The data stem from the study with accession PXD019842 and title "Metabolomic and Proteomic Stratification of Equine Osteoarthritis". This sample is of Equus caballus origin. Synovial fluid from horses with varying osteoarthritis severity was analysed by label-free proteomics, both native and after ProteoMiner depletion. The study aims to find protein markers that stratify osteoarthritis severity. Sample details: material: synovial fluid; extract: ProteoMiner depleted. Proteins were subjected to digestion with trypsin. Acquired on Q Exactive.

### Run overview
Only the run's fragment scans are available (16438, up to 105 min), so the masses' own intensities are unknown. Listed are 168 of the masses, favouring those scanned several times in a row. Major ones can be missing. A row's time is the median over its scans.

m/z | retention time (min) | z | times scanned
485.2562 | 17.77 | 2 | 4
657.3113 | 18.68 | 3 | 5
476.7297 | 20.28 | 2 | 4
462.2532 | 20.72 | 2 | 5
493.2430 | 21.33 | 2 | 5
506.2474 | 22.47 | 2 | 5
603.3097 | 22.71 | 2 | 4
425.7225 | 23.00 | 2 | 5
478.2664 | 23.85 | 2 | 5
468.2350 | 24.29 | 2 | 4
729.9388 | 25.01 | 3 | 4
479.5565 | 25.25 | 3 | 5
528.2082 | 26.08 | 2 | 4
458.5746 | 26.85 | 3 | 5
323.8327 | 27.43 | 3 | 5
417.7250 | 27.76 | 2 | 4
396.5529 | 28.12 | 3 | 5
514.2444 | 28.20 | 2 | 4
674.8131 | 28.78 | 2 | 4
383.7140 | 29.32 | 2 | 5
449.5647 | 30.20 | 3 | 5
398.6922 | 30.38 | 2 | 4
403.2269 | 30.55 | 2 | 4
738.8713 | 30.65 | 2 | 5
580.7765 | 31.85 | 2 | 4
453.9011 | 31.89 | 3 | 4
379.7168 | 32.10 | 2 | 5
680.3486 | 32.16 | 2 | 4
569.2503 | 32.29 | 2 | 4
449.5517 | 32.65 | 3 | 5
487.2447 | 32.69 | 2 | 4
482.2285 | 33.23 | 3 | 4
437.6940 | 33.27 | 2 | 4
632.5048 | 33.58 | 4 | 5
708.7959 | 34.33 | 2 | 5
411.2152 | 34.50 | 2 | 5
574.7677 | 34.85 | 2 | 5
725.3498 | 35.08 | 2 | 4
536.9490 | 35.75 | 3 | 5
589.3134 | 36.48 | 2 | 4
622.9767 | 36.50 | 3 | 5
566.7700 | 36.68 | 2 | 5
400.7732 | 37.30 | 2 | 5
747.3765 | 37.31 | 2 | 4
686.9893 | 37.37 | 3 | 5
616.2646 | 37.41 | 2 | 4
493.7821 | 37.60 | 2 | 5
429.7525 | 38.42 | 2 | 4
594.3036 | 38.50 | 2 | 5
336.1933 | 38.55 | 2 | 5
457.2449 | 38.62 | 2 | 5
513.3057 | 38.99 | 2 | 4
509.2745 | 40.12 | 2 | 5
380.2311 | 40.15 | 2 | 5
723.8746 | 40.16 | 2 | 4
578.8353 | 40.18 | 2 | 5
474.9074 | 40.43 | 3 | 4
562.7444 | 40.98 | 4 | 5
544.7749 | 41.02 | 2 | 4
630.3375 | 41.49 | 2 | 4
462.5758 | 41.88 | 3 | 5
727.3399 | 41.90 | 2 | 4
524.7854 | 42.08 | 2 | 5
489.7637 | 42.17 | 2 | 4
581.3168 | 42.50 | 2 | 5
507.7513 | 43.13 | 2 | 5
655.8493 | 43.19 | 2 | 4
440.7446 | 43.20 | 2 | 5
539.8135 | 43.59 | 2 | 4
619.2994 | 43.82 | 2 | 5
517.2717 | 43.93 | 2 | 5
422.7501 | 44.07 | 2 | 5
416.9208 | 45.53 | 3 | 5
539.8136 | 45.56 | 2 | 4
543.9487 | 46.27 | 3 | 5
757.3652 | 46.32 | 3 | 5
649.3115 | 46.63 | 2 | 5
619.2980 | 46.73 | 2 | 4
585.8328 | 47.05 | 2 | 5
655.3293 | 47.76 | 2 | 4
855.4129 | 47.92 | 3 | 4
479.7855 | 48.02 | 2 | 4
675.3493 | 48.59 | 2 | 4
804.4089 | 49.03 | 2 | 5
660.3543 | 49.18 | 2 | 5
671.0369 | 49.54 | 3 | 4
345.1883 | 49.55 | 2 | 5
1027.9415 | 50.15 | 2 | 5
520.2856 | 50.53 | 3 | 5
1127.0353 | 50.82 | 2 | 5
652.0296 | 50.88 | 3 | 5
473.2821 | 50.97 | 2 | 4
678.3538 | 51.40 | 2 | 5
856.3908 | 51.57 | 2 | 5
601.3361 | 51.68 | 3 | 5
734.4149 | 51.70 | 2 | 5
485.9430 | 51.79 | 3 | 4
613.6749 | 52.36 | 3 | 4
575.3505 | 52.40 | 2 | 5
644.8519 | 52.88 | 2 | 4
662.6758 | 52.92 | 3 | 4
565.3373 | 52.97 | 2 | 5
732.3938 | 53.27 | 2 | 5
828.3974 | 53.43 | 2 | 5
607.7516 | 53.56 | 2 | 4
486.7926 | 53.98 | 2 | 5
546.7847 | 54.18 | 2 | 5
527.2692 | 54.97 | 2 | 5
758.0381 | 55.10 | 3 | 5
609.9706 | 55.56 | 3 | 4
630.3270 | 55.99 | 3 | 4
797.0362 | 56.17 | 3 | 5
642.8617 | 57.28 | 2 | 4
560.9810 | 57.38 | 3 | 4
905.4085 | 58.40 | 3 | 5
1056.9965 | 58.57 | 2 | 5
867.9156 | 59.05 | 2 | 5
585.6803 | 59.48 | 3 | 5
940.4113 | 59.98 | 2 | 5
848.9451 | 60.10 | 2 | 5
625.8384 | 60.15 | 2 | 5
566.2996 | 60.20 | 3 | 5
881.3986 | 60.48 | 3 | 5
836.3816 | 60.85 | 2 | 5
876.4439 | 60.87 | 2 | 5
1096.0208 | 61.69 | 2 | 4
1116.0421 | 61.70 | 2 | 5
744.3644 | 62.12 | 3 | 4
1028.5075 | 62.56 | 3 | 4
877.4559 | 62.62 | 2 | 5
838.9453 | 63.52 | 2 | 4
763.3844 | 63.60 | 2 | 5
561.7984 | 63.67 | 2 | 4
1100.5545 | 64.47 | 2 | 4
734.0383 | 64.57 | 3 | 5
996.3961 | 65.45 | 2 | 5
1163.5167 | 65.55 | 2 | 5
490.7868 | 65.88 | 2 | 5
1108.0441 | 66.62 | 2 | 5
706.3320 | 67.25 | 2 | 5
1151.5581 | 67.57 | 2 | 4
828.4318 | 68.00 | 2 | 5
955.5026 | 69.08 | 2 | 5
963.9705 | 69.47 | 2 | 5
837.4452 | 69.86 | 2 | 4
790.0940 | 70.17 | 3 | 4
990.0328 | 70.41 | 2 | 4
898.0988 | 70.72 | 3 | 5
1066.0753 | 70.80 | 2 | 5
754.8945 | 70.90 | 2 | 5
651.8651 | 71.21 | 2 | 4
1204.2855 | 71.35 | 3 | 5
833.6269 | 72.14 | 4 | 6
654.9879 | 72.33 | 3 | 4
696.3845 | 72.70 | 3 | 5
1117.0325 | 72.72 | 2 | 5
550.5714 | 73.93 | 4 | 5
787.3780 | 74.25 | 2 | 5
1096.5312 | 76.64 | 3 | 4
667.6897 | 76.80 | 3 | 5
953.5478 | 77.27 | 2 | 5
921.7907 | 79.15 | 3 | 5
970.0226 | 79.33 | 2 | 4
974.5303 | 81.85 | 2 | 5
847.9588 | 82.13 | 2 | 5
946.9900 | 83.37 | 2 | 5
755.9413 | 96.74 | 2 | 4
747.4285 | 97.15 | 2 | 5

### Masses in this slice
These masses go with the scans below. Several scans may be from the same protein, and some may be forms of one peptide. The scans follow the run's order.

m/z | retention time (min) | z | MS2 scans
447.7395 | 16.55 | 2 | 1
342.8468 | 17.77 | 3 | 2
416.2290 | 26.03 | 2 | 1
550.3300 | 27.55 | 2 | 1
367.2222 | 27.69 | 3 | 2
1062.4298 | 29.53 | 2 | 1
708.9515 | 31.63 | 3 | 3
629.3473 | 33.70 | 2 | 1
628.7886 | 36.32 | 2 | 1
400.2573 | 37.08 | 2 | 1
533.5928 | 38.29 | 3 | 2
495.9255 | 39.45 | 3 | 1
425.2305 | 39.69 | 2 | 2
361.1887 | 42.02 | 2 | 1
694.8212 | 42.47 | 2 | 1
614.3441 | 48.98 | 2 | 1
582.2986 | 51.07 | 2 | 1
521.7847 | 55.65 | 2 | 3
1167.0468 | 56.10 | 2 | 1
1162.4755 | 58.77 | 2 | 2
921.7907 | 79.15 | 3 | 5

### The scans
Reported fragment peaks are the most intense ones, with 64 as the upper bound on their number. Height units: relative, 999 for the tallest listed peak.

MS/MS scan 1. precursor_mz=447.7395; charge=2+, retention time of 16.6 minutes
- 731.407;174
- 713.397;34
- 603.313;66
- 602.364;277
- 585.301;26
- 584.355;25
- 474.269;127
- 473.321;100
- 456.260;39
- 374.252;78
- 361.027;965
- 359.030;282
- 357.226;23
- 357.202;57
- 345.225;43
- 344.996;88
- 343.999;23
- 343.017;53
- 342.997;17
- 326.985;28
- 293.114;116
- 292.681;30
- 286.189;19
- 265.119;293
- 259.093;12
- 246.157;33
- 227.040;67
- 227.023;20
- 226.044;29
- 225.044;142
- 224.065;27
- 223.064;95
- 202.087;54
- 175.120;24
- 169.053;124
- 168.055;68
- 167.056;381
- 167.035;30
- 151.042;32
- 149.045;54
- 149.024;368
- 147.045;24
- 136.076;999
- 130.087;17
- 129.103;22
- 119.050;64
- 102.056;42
Fragment annotation:
immonium E 102.056
immonium Y 136.076
y1 175.120
a2 265.119
y5-H2O²⁺ 292.681
b2 293.114
y3 345.225
y6-H2O²⁺ 357.202
y4-H2O 456.260
y4 474.269
y5-H2O 584.355
y5 602.364
y6-H2O 713.397
y6 731.407
Candidate sequences:
1. YEKELGR, probability 95%
2. YEEVARK, probability 5%
The fragments do not clearly separate these candidates.

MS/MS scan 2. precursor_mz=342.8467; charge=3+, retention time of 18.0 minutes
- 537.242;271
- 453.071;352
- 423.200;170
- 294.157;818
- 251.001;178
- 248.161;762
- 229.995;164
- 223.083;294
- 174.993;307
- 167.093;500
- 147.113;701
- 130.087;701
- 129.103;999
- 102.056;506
Fragment annotation:
immonium E 102.056
a1 129.103
y1-NH3 130.087
y1 147.113
y2 248.161
b2 294.157
b3 423.200
b4 537.242
Candidate sequences:
1. (+57.02)-VHENEITK, probability 60%
2. VH(+57.02)ENEITK, probability 15%
The fragments leave the site open.

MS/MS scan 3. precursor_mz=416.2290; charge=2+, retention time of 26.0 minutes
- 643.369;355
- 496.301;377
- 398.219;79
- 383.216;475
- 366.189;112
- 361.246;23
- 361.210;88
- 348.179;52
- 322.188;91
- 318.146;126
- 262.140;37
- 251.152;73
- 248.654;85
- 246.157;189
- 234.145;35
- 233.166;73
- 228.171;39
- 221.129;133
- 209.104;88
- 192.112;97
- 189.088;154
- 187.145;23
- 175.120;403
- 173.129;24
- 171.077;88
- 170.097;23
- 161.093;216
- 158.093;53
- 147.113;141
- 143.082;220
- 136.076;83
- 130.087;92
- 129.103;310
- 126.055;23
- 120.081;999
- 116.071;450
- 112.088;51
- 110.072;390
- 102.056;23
Fragment annotation:
immonium H 110.072
immonium R-NH3 112.088
immonium F 120.081
y1-NH3 158.093
a2 161.093
b2-H2O 171.077
y1 175.120
b2 189.088
int HA 209.104
y2 246.157
y4²⁺ 248.654
int LH 251.152
b3-H2O 318.146
y5²⁺ 322.188
y3-NH3 366.189
y3 383.216
int FLH 398.219
y4 496.301
y5 643.369
Candidate sequences:
1. STFLHAR, probability 99%

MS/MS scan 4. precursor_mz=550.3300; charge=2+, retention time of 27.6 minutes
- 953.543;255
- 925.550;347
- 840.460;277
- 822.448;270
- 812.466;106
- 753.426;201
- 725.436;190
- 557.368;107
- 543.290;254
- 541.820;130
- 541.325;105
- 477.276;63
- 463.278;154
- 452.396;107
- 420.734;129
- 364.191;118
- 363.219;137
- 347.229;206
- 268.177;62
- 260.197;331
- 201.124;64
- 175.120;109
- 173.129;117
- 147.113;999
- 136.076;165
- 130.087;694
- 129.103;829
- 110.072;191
Fragment annotation:
y1-H2O 129.103
y1-NH3 130.087
y1 147.113
int LS-CO 173.129
int LS 201.124
y2 260.197
b2-NH3 268.177
y3 347.229
b7²⁺ 420.734
b8²⁺ 477.276
parent-H2O²⁺ 541.325
parent-NH3²⁺ 541.820
b4 543.290
y5 557.368
a6 725.436
b6 753.426
a7 812.466
b7-H2O 822.448
b7 840.460
a8 925.550
b8 953.543
Candidate sequences:
1. KREEPLSLK, probability 75%

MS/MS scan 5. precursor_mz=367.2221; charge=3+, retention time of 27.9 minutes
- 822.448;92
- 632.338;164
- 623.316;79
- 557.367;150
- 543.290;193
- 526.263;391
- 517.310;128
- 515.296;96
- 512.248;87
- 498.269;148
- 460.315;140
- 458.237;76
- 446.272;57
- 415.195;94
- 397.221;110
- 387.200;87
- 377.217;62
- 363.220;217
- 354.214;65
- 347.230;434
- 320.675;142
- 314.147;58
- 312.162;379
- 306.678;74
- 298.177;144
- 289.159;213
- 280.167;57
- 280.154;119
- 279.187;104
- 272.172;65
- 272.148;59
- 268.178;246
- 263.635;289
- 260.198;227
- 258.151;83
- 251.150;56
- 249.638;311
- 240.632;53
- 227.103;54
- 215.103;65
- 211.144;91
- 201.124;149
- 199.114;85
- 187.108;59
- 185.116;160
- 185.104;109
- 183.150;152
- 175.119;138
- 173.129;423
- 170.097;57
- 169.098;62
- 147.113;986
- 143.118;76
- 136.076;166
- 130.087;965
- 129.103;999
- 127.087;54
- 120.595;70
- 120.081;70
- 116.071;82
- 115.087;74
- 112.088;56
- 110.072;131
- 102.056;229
Fragment annotation:
immonium E 102.056
immonium R-NH3 112.088
y1-H2O 129.103
y1-NH3 130.087
y1 147.113
int LS-CO 173.129
int PL-CO 183.150
b3-NH3²⁺ 199.114
int LS 201.124
int PL 211.144
int EP 227.103
y2 260.198
b4-NH3²⁺ 263.635
b2-NH3 268.178
b4²⁺ 272.148
y5²⁺ 279.187
int PLS-H2O 280.167
int PLS 298.177
b5-NH3²⁺ 312.162
b5²⁺ 320.675
y3 347.230
b6²⁺ 377.217
b3-NH3 397.221
int REE 415.195
y4 460.315
int REEP 512.248
a4 515.296
b4-NH3 526.263
b4 543.290
y5 557.367
b5-NH3 623.316
b7-H2O 822.448
Candidate sequences:
1. KREEPLSLK, probability 90%

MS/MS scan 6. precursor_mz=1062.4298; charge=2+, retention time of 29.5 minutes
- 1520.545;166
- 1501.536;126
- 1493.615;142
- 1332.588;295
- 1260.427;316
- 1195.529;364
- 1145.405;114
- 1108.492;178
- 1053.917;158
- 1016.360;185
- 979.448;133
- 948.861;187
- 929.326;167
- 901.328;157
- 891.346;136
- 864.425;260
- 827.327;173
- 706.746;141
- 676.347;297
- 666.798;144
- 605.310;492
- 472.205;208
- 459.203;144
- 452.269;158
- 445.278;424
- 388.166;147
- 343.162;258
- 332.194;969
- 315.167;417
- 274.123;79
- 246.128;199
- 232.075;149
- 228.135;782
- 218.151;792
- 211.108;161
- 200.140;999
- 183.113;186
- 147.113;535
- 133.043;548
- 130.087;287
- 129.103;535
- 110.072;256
Fragment annotation:
immonium H 110.072
y1-H2O 129.103
y1-NH3 130.087
immonium C(cam) 133.043
y1 147.113
a2 200.140
b2-NH3 211.108
y2 218.151
b2 228.135
int AC(+57.02) 232.075
int C(+57.02)L-CO 246.128
int C(+57.02)L 274.123
a3 315.167
y3 332.194
b3 343.162
int C(+57.02)LN 388.166
y4 445.278
int AC(+57.02)LN 459.203
b4 472.205
y5 605.310
y12²⁺ 666.798
y6 676.347
y8 864.425
y15²⁺ 891.346
a7 901.328
b7 929.326
y16²⁺ 948.861
y9 979.448
b8 1016.360
parent-NH3²⁺ 1053.917
y10 1108.492
b9 1145.405
y11 1195.529
b10 1260.427
y12 1332.588
b13-H2O 1501.536
Candidate sequences:
1. NLDEC(+57.02)C(+57.02)HSEDSTAC(+57.02)LNAK, probability 99%

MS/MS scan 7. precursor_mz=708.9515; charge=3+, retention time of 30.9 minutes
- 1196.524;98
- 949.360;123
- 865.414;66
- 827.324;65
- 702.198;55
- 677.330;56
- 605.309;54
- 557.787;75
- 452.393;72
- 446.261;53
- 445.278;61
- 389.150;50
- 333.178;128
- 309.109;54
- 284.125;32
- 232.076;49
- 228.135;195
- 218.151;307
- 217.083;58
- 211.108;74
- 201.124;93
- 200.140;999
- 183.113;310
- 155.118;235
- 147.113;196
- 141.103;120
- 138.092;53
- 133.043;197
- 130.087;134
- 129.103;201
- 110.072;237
Compared with scan 6, the neutral mass is about 0.99 Da heavier. Recurring here: scan 6's b2, y1 and y2. Shifted by that mass: scan 6's y3 to 333.178, y4 to 446.261, y6 to 677.330, y8 to 865.414, y11 to 1196.524.
Fragment annotation:
immonium H 110.072
y1-H2O 129.103
y1-NH3 130.087
immonium C(cam) 133.043
y1 147.113
a2 200.140
y2-NH3 201.124
b2-NH3 211.108
int SE 217.083
y2 218.151
b2 228.135
int AC(+57.02) 232.076
y3 333.178
int C(+57.02)LN(+0.98) 389.150
y4 446.261
y6 677.330
y14²⁺ 827.324
y8 865.414
y16²⁺ 949.360
y11 1196.524
Candidate sequences:
1. NLDEC(+57.02)C(+57.02)HSEDSTAC(+57.02)LN(+0.98)AK, probability 98%

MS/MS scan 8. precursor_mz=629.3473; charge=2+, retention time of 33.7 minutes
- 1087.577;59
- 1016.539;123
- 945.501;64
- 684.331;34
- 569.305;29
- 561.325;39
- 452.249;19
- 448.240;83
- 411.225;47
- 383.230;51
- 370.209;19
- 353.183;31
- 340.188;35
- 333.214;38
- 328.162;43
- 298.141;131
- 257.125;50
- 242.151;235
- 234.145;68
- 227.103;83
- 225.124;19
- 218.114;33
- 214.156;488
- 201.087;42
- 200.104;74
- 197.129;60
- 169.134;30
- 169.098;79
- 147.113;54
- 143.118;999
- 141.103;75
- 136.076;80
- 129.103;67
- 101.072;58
Fragment annotation:
immonium Q 101.072
y1-H2O 129.103
a1 143.118
y1 147.113
int AQ 200.104
a2 214.156
y2 234.145
b2 242.151
int QQ 257.125
int AQQ 328.162
y3 333.214
b4 370.209
y4 448.240
y5 561.325
b6 569.305
y9 945.501
y10 1016.539
y11 1087.577
Candidate sequences:
1. (+57.02)-LAAGAQQIDVSK, probability 80%

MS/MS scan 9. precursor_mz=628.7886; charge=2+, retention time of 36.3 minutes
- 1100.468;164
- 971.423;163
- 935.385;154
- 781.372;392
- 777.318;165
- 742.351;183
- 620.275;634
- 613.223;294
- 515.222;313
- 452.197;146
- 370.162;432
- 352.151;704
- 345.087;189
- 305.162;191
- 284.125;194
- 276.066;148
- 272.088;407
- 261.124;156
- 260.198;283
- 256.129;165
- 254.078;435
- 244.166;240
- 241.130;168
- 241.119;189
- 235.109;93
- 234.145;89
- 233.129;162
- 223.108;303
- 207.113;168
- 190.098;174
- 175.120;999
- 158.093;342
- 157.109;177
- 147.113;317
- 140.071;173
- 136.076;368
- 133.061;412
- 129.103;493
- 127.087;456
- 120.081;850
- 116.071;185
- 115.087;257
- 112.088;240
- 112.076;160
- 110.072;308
Fragment annotation:
immonium R-NH3 112.088
immonium F 120.081
y1-H2O 157.109
y1-NH3 158.093
y1 175.120
y2-NH3 305.162
b4 515.222
b5-NH3 613.223
parent-NH3²⁺ 620.275
y6 742.351
b6 777.318
b8 935.385
y8 971.423
y9 1100.468
Candidate sequences:
1. RENDDFASFR, probability 99%

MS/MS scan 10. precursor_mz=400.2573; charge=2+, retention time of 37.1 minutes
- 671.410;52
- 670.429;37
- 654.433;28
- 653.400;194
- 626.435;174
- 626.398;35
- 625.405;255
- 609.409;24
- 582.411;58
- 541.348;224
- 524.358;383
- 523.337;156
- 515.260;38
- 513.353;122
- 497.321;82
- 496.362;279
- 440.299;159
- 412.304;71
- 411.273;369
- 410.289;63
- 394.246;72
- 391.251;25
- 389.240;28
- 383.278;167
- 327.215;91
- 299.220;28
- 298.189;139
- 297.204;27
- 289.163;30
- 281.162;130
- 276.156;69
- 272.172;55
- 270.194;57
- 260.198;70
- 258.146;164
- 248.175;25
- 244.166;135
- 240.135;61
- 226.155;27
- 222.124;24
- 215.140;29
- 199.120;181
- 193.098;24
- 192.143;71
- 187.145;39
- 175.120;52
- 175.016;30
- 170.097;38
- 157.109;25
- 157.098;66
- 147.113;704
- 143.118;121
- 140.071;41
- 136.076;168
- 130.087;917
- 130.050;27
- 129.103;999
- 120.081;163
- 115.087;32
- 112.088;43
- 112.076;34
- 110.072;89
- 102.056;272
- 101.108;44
Fragment annotation:
a1 101.108
immonium E 102.056
y1-H2O 129.103
y1-NH3 130.087
y1 147.113
y2-H2O 258.146
y2 276.156
a4 383.278
y3 389.240
parent-H2O²⁺ 391.251
b4-NH3 394.246
b4 411.273
a5 496.362
b5 524.358
a6 625.405
b6 653.400
y6 671.410
Candidate sequences:
1. KKGPLEK, probability 85%

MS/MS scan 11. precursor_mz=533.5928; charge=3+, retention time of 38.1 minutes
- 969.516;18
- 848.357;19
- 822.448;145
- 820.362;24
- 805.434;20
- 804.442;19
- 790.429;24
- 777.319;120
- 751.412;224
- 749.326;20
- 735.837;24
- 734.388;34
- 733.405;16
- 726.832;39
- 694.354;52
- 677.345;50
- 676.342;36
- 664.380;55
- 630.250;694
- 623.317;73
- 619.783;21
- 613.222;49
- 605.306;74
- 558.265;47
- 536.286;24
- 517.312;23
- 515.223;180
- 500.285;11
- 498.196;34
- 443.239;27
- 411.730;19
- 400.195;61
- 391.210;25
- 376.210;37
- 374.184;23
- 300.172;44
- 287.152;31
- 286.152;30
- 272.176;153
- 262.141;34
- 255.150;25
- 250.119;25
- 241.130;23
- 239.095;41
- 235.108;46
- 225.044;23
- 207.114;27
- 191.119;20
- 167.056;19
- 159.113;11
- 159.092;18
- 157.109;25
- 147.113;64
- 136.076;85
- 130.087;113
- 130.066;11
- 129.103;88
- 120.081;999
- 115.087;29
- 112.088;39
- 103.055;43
Compared with scan 9, this peptide measures about 342.19 Da heavier. Shared peaks include scan 9's b4 and b6. Moved by the same mass: that scan's y1 to 517.312 (y4 here).
Fragment annotation:
immonium R-NH3 112.088
immonium F 120.081
y1-H2O 129.103
y1-NH3 130.087
y1 147.113
int SF-CO 207.114
int SF 235.108
y2 262.141
b2 286.152
y6²⁺ 376.210
int SFR 391.210
b3 400.195
y7²⁺ 411.730
b4-NH3 498.196
y4-NH3 500.285
b4 515.223
y4 517.312
b5-NH3 613.222
b10²⁺ 619.783
b5 630.250
y5 664.380
b12²⁺ 726.832
y6-H2O 733.405
y6-NH3 734.388
a6 749.326
y6 751.412
b6 777.319
y7-H2O 804.442
a7 820.362
y7 822.448
b7 848.357
y8 969.516
Candidate sequences:
1. RENDDFASFRVDK, probability 99%

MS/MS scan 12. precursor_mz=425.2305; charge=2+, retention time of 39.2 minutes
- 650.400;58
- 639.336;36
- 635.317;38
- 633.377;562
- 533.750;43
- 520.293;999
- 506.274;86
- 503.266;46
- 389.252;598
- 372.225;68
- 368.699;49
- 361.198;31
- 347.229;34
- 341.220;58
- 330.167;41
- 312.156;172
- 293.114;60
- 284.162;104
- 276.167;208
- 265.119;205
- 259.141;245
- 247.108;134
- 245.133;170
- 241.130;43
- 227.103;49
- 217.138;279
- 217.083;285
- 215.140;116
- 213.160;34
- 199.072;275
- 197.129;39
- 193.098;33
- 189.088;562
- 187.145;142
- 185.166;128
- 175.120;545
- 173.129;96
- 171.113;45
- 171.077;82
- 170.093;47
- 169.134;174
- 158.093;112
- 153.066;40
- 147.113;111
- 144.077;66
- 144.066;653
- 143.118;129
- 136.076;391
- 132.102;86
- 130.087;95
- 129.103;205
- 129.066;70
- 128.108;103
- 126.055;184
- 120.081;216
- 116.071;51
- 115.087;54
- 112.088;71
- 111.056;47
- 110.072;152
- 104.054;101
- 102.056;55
Fragment annotation:
immonium M 104.054
immonium R-NH3 112.088
y1-NH3 158.093
y1 175.120
int TL-CO 187.145
a2 189.088
int TL-H2O 197.129
b2-H2O 199.072
int TL 215.140
b2 217.083
int LM-CO 217.138
int LM 245.133
y2-NH3 259.141
y2 276.167
b3-H2O 312.156
b3 330.167
y3-NH3 372.225
y3 389.252
y4-NH3 503.266
y4 520.293
y5 633.377
Candidate sequences:
1. DTLMITR, probability 99%

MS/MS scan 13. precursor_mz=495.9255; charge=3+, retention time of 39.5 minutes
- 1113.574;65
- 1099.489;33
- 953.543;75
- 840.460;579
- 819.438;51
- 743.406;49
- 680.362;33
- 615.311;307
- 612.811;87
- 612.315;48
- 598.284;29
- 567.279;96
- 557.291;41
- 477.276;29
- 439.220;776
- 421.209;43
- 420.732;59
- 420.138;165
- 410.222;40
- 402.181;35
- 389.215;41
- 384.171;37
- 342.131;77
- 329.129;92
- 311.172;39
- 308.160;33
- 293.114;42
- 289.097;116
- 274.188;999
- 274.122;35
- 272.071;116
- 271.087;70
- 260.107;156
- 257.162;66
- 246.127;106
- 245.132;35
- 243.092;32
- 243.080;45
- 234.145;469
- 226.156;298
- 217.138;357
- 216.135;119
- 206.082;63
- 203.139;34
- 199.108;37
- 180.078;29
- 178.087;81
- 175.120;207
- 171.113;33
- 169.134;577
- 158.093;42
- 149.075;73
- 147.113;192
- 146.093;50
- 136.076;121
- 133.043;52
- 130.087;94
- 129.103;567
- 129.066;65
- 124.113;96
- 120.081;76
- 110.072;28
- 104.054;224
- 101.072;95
Fragment annotation:
immonium Q 101.072
immonium M 104.054
immonium C(cam) 133.043
y1-NH3 158.093
y1 175.120
a2 217.138
b2 245.132
y2-NH3 257.162
y2 274.188
y5²⁺ 308.160
int PED 342.131
y3 389.215
int QC(+57.02)L 402.181
int MQC(+57.02) 420.138
y7²⁺ 420.732
y8²⁺ 477.276
y9²⁺ 557.291
int PKPED 567.279
y5-NH3 598.284
y10-H2O²⁺ 612.315
y10-NH3²⁺ 612.811
y5 615.311
y6 743.406
y7 840.460
y8 953.543
y9 1113.574
Candidate sequences:
1. IMQC(+57.02)LPKPEDVR, probability 99%

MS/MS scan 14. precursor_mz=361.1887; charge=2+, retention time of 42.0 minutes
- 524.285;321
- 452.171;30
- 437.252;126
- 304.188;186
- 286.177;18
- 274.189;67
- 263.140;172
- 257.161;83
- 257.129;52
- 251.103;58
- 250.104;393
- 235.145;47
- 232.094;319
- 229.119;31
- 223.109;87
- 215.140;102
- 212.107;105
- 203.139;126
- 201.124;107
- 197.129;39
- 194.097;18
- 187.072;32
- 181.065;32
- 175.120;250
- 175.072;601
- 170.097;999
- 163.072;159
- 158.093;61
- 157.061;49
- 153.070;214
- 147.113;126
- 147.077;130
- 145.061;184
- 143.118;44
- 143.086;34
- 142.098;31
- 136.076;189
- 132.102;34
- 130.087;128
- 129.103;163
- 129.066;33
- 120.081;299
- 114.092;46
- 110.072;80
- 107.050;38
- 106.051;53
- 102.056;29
Fragment annotation: no ion series assigned
Candidate sequences: unassigned

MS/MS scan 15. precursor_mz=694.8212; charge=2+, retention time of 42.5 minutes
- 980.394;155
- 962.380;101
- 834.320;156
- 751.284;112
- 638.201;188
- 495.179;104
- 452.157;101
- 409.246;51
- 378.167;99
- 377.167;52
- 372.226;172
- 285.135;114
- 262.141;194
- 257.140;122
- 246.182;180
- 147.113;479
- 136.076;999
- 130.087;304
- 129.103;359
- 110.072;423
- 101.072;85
Fragment annotation:
immonium Q 101.072
immonium H 110.072
y1-H2O 129.103
y1-NH3 130.087
immonium Y 136.076
y1 147.113
y2 246.182
y3 409.246
b5 638.201
b6 751.284
b7-H2O 834.320
b8-H2O 962.380
b8 980.394
Candidate sequences:
1. C(+39.99)QNHDLTQYVK, probability 70%

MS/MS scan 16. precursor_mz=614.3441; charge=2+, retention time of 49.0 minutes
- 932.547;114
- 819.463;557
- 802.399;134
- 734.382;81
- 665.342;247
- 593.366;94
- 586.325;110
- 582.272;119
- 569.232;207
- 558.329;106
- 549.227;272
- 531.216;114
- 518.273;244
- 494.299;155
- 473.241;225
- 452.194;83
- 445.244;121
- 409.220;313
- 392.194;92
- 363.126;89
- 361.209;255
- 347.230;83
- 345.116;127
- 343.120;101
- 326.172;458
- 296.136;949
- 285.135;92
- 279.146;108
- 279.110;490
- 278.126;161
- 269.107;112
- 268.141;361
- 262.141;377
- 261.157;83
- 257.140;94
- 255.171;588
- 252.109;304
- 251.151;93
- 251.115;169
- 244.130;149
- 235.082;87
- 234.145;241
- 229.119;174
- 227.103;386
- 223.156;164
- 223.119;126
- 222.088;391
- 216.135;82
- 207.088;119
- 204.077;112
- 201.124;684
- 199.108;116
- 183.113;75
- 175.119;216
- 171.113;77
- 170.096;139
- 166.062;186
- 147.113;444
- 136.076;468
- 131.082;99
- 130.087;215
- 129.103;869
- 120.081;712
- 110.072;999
Fragment annotation:
immonium H 110.072
immonium F 120.081
y1-H2O 129.103
y1-NH3 130.087
y1 147.113
y2-H2O 216.135
y2 234.145
a2 268.141
b2-H2O 278.126
b2 296.136
int PEV 326.172
y3 347.230
b3 409.220
int PEVF 473.241
y4 494.299
int PEVFL 586.325
y5 593.366
b6 734.382
y7 819.463
y8 932.547
Candidate sequences:
1. TH(+57.02)IPEVFLSK, probability 40%
2. (+57.02)-THIPEVFLSK, probability 35%
The fragments leave the site open.

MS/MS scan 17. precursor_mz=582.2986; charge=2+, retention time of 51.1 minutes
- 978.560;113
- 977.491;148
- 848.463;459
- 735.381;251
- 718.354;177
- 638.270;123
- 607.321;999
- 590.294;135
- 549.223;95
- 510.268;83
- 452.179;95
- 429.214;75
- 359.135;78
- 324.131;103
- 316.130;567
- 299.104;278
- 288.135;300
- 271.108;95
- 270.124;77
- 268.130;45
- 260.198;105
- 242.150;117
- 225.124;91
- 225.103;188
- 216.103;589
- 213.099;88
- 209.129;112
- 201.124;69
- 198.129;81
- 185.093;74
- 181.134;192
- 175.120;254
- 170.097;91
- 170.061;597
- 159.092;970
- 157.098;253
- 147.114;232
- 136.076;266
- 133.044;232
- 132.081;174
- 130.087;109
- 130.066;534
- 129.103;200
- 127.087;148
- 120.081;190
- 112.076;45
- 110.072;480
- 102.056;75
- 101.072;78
Fragment annotation:
immonium Q 101.072
immonium E 102.056
immonium F 120.081
int PS-CO 157.098
immonium W 159.092
y1 175.120
int PS 185.093
int IQ 242.150
a2 288.135
b2 316.130
b3 429.214
y4 510.268
y5-NH3 590.294
y5 607.321
y6-NH3 718.354
y6 735.381
y7 848.463
Candidate sequences:
1. WEIQPSTFR, probability 99%

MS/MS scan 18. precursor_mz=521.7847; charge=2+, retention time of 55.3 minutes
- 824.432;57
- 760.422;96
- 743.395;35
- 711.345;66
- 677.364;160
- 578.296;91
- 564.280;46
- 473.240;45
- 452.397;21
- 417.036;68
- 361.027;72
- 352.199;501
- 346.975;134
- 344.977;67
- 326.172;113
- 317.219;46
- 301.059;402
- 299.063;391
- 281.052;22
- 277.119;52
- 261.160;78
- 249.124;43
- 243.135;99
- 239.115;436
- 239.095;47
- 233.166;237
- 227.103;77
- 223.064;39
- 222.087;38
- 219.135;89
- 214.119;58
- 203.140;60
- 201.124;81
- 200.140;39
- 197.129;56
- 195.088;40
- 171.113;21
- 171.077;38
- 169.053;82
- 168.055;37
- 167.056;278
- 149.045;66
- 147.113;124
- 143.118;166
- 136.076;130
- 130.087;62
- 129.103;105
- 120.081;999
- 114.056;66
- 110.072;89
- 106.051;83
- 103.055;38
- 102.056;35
Fragment annotation:
immonium E 102.056
y1 106.051
immonium H 110.072
immonium F 120.081
y2-H2O 201.124
y2 219.135
int PE 227.103
int FL-CO 233.166
b2 239.115
int FL 261.160
int PEV 326.172
b3 352.199
int PEVF 473.240
b5 578.296
b6 677.364
b7 824.432
Candidate sequences:
1. THIPEVFLS, probability 99%

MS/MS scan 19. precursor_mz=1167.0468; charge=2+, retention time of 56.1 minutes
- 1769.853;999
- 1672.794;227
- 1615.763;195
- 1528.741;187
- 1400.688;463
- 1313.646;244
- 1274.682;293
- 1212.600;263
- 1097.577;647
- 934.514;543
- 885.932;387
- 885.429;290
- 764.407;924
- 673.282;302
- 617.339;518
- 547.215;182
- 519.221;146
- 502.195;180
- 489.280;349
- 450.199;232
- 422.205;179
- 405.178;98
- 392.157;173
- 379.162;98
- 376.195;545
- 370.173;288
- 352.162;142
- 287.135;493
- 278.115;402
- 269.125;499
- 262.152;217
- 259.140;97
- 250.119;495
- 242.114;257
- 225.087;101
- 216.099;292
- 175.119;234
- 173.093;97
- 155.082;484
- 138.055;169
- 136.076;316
Fragment annotation:
immonium Y 136.076
b2-H2O 155.082
b2 173.093
y1 175.119
int TN 216.099
int PGS 242.114
int NY-CO 250.119
a3 259.140
y2 262.152
b3-H2O 269.125
int NY 278.115
b3 287.135
int PGSQ 370.173
y3 376.195
int TNY 379.162
int NYN 392.157
a4 422.205
b4 450.199
y4 489.280
b5-NH3 547.215
y5 617.339
y6 764.407
y16²⁺ 885.429
y16²⁺+i 885.932
y8 934.514
y9 1097.577
y10 1212.600
y11 1313.646
y12 1400.688
y13 1528.741
y14 1615.763
y15 1672.794
y16 1769.853
Candidate sequences:
1. ATNYNPGSQSTDYGIFQINSR, probability 99%

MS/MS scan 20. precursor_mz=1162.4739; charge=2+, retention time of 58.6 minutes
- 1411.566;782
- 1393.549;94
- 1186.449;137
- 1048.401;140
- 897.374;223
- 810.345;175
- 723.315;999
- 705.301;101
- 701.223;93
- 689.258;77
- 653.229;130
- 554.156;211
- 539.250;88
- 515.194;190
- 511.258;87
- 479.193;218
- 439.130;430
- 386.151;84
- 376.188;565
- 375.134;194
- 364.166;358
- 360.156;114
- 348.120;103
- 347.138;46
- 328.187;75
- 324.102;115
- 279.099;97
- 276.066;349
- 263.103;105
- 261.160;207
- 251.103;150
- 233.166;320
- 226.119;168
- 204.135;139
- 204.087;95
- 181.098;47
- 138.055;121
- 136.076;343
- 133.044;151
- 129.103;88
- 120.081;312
Fragment annotation:
immonium F 120.081
y1-H2O 129.103
immonium C(cam) 133.044
immonium Y 136.076
y2 204.135
int PQ 226.119
a2 233.166
int DY-CO 251.103
b2 261.160
int FD 263.103
int C(+57.02)D 276.066
int DY 279.099
int YC(+57.02) 324.102
y3-NH3 347.138
int PFD 360.156
y3 364.166
int C(+57.02)DV 375.134
b3 376.188
int PQC(+57.02) 386.151
int DYC(+57.02) 439.130
y4 479.193
a4 511.258
int PQC(+57.02)E 515.194
b4 539.250
int DYC(+57.02)D 554.156
int PQC(+57.02)ESS 689.258
y6-H2O 705.301
y6 723.315
y7 810.345
y8 897.374
y10 1186.449
y12-H2O 1393.549
y12 1411.566
Candidate sequences:
1. LFDYC(+57.02)DVPQC(+57.02)ESSPFDC(+57.02)GK, probability 99%

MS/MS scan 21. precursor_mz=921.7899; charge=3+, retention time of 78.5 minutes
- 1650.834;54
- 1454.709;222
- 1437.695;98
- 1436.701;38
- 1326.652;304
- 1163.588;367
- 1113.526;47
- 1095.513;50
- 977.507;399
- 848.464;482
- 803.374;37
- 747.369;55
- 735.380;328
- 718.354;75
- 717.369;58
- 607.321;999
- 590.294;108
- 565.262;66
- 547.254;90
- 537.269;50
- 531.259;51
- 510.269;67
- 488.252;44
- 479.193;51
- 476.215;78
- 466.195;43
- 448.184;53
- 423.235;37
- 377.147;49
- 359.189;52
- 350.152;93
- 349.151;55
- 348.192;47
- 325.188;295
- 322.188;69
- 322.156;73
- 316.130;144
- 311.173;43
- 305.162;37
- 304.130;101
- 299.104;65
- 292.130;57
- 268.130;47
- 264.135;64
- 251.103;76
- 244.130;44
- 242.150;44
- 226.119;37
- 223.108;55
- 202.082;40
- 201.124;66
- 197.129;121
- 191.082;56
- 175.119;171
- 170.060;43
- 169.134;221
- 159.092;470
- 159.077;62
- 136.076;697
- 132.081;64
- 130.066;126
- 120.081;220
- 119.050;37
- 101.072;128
Relative to scan 17, the neutral mass is about 1599.77 Da heavier. The peaks in common include that scan's y1, y4, y5, y6 and y7.
Fragment annotation:
immonium Q 101.072
immonium F 120.081
immonium Y 136.076
b2 159.077
immonium W 159.092
int PV-CO 169.134
y1 175.119
int PV 197.129
int SL 201.124
int SN 202.082
int SY-CO 223.108
int QP 226.119
int IQ 242.150
int SGV 244.130
int SY 251.103
int QY-CO 264.135
int QY 292.130
b3-H2O 304.130
y2-NH3 305.162
int NPV 311.173
int WE 316.130
int YW-CO 322.156
y2 322.188
int PVQ 325.188
int SLF 348.192
int FSN 349.151
int YW 350.152
y6-H2O²⁺ 359.189
y3 423.235
b5-H2O 448.184
b5 466.195
int YWE 479.193
int PVQY 488.252
y4 510.269
a6 537.269
b6-H2O 547.254
b6 565.262
y5-NH3 590.294
y5 607.321
y6-H2O 717.369
y6-NH3 718.354
y6 735.380
b8-H2O 747.369
int PVQYWE 803.374
y7 848.464
y8 977.507
b11-H2O 1095.513
b11 1113.526
y9 1163.588
y10 1326.652
y11-H2O 1436.701
b14 1437.695
y11 1454.709
y13 1650.834
Candidate sequences:
1. ASYSGVSLFSNPVQYWEIQPSTFR, probability 99%

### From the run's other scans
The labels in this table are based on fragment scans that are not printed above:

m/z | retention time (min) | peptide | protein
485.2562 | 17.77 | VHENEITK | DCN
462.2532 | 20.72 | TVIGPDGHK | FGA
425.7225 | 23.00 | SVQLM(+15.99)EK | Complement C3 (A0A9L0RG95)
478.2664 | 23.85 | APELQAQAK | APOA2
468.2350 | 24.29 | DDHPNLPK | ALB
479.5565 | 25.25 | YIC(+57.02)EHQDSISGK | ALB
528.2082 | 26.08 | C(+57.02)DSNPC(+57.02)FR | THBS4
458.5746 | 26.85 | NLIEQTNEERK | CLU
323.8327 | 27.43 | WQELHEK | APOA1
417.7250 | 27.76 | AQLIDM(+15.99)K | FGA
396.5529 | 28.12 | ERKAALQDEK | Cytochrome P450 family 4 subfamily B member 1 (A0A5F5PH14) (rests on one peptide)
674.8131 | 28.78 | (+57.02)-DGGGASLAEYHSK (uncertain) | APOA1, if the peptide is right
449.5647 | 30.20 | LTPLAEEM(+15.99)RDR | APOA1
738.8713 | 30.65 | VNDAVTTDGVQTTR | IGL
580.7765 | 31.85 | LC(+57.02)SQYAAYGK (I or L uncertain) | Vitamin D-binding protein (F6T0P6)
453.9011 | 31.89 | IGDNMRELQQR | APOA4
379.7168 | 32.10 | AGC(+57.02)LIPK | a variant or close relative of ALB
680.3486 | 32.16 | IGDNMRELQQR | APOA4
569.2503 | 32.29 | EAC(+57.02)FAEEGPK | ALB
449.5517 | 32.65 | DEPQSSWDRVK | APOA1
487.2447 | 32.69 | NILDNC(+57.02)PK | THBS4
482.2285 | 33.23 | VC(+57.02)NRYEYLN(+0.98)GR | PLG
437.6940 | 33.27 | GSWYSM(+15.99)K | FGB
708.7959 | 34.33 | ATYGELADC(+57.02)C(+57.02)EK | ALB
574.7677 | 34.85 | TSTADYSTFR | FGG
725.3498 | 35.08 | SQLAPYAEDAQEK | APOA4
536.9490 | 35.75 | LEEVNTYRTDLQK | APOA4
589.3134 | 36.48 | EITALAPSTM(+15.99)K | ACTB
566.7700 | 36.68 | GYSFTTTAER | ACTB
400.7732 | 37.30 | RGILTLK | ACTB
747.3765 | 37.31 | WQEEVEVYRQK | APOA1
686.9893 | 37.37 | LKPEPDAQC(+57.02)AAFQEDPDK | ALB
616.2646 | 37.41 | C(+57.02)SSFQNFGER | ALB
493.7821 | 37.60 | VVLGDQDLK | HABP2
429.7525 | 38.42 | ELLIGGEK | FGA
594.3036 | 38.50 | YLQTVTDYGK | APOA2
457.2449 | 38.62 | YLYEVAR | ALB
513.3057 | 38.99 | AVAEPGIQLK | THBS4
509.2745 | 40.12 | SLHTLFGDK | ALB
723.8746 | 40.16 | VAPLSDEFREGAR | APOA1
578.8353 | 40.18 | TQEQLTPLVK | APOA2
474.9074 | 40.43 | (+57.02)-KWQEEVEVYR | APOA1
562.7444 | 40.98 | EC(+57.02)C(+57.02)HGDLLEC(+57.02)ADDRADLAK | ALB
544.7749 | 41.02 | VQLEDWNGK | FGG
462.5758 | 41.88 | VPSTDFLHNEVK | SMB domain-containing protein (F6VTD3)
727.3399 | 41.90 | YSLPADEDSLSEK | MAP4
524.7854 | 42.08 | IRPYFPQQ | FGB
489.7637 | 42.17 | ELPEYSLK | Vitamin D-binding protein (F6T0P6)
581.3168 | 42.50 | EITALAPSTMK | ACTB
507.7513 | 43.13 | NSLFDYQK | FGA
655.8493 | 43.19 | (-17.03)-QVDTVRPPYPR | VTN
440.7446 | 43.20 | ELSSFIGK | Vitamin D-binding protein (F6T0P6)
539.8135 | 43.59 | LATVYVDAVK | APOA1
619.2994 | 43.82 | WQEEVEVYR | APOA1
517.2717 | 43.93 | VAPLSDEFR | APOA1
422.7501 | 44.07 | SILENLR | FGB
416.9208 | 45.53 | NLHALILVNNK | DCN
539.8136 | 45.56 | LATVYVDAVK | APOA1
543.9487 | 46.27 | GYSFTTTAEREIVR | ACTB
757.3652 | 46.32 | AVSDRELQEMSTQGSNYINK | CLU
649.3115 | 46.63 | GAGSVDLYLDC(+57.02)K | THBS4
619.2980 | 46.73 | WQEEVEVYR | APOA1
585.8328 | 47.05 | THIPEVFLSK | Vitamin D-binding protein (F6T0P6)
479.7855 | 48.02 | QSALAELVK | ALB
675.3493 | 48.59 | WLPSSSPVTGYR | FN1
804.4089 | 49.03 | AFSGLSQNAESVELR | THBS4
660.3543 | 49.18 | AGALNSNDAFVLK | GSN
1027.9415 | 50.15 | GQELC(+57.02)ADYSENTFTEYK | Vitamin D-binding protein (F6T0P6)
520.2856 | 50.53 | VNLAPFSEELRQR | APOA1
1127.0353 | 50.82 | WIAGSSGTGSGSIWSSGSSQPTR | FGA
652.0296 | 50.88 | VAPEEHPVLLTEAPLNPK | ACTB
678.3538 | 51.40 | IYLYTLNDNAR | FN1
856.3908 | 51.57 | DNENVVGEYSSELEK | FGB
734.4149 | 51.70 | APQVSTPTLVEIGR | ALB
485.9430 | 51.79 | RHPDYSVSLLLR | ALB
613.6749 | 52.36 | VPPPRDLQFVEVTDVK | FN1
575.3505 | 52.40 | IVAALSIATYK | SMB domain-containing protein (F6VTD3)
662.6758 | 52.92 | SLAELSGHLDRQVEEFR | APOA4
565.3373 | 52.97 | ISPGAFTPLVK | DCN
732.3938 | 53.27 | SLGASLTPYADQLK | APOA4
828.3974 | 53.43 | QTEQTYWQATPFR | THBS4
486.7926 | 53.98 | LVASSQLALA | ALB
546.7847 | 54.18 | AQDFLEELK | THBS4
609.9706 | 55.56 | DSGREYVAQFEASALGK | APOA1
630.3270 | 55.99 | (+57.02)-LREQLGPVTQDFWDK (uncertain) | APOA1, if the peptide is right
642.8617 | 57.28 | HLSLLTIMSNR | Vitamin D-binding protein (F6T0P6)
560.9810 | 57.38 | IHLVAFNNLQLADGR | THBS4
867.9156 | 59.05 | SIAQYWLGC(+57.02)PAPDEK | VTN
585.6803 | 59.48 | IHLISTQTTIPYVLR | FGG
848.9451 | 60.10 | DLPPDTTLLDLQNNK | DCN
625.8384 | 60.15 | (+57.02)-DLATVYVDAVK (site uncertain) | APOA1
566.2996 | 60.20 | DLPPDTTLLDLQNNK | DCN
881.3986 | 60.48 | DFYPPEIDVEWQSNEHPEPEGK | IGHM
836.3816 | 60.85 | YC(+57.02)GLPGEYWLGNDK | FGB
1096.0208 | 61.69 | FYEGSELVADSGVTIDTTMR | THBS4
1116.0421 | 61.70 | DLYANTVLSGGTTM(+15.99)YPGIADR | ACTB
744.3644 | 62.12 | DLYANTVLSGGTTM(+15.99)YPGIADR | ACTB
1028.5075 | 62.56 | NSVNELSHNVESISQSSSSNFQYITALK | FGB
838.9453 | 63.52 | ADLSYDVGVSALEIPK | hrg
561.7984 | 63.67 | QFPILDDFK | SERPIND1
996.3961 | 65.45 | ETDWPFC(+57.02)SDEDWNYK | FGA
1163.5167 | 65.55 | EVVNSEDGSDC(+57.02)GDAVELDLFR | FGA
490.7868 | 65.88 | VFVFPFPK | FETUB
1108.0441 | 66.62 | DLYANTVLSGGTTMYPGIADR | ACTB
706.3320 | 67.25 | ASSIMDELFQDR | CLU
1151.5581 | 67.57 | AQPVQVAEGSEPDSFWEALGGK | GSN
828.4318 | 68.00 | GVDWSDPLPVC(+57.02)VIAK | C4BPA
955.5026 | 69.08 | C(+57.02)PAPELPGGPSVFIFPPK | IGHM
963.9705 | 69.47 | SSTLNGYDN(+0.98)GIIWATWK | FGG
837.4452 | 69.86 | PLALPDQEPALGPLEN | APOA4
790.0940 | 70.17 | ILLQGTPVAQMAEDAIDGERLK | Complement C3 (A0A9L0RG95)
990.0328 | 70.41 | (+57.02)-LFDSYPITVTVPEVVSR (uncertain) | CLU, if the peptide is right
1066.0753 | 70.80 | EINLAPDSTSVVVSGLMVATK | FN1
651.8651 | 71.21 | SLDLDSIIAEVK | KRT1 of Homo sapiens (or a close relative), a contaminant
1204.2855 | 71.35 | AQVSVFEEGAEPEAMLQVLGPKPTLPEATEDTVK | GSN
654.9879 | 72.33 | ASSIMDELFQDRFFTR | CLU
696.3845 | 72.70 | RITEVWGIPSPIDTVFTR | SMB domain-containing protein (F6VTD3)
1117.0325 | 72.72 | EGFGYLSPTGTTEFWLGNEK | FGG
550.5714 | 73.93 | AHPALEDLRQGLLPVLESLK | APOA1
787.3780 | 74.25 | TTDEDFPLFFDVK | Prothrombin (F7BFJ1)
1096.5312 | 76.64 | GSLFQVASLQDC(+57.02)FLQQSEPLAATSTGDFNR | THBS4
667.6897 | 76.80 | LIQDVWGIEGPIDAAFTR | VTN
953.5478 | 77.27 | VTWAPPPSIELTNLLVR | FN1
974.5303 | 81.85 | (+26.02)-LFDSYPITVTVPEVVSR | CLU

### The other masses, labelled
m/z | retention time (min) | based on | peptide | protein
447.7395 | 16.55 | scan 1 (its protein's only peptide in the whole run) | YEKELGR | IFIT3 (rests on one peptide)
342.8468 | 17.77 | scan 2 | (+57.02)-VHENEITK (uncertain) | DCN, if the peptide is right
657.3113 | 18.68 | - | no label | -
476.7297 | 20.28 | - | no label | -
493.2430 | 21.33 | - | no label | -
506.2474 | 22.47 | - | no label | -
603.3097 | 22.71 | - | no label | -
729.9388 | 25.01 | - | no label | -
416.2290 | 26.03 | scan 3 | STFLHAR | C8B
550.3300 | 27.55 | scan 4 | KREEPLSLK (uncertain) | -
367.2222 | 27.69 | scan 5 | KREEPLSLK | -
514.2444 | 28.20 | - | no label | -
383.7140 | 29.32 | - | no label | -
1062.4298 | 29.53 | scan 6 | NLDEC(+57.02)C(+57.02)HSEDSTAC(+57.02)LNAK | Vitamin D-binding protein (F6T0P6)
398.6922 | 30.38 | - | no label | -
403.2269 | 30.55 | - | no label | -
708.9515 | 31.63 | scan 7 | NLDEC(+57.02)C(+57.02)HSEDSTAC(+57.02)LN(+0.98)AK | Vitamin D-binding protein (F6T0P6)
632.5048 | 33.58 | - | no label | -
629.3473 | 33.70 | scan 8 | (+57.02)-LAAGAQQIDVSK (uncertain) | PLG, if the peptide is right
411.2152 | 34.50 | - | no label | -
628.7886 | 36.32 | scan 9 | RENDDFASFR | hrg
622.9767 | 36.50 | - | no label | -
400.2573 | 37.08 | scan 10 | KKGPLEK | C25H9orf43
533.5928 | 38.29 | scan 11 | RENDDFASFRVDK | hrg
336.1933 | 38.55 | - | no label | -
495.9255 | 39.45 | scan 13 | IMQC(+57.02)LPKPEDVR | C4BPA
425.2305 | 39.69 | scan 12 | DTLMITR | IGHM
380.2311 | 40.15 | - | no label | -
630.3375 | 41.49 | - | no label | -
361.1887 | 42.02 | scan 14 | no label | -
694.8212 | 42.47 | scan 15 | C(+39.99)QNHDLTQYVK (uncertain) | LYZ, if the peptide is right
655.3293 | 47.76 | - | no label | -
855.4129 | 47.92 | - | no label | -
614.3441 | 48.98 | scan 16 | TH(+57.02)IPEVFLSK (only a guess) | Vitamin D-binding protein (F6T0P6), if the peptide is right
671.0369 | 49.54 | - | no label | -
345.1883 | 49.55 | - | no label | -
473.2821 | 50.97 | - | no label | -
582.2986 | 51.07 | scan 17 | WEIQPSTFR | DCN
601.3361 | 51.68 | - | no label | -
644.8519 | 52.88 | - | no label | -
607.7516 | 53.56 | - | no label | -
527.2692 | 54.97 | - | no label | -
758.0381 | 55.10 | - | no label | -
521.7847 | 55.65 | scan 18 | THIPEVFLS | Vitamin D-binding protein (F6T0P6)
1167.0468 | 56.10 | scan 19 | ATNYNPGSQSTDYGIFQINSR | LYZ
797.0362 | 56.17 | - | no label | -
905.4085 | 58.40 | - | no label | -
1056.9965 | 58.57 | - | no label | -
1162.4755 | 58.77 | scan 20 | LFDYC(+57.02)DVPQC(+57.02)ESSPFDC(+57.02)GK | PLG
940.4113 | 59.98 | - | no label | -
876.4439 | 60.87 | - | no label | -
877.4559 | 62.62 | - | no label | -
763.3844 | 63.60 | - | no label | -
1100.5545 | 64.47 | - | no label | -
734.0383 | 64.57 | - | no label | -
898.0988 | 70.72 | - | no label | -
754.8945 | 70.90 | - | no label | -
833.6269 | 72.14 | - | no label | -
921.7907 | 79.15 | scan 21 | ASYSGVSLFSNPVQYWEIQPSTFR | DCN
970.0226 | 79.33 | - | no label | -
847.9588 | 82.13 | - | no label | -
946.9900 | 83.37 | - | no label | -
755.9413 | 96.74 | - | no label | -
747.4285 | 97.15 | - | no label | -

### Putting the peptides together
- Scans 6, 7 and 18: 2 peptides of Vitamin D-binding protein (GC, F6T0P6). These scans cover residues 368-376 and 385-402 of its 488 residues. Scan 16 may belong here too.
- Scans 9 and 11: 2 peptides of Histidine-rich glycoprotein (hrg, A0A915VF08). These scans cover residues 170-182 of its 509 residues.
- Scans 17 and 21: 2 peptides of Decorin (DCN, O46542). These scans cover residues 323-346 of its 360 residues. Scan 2 may belong here too.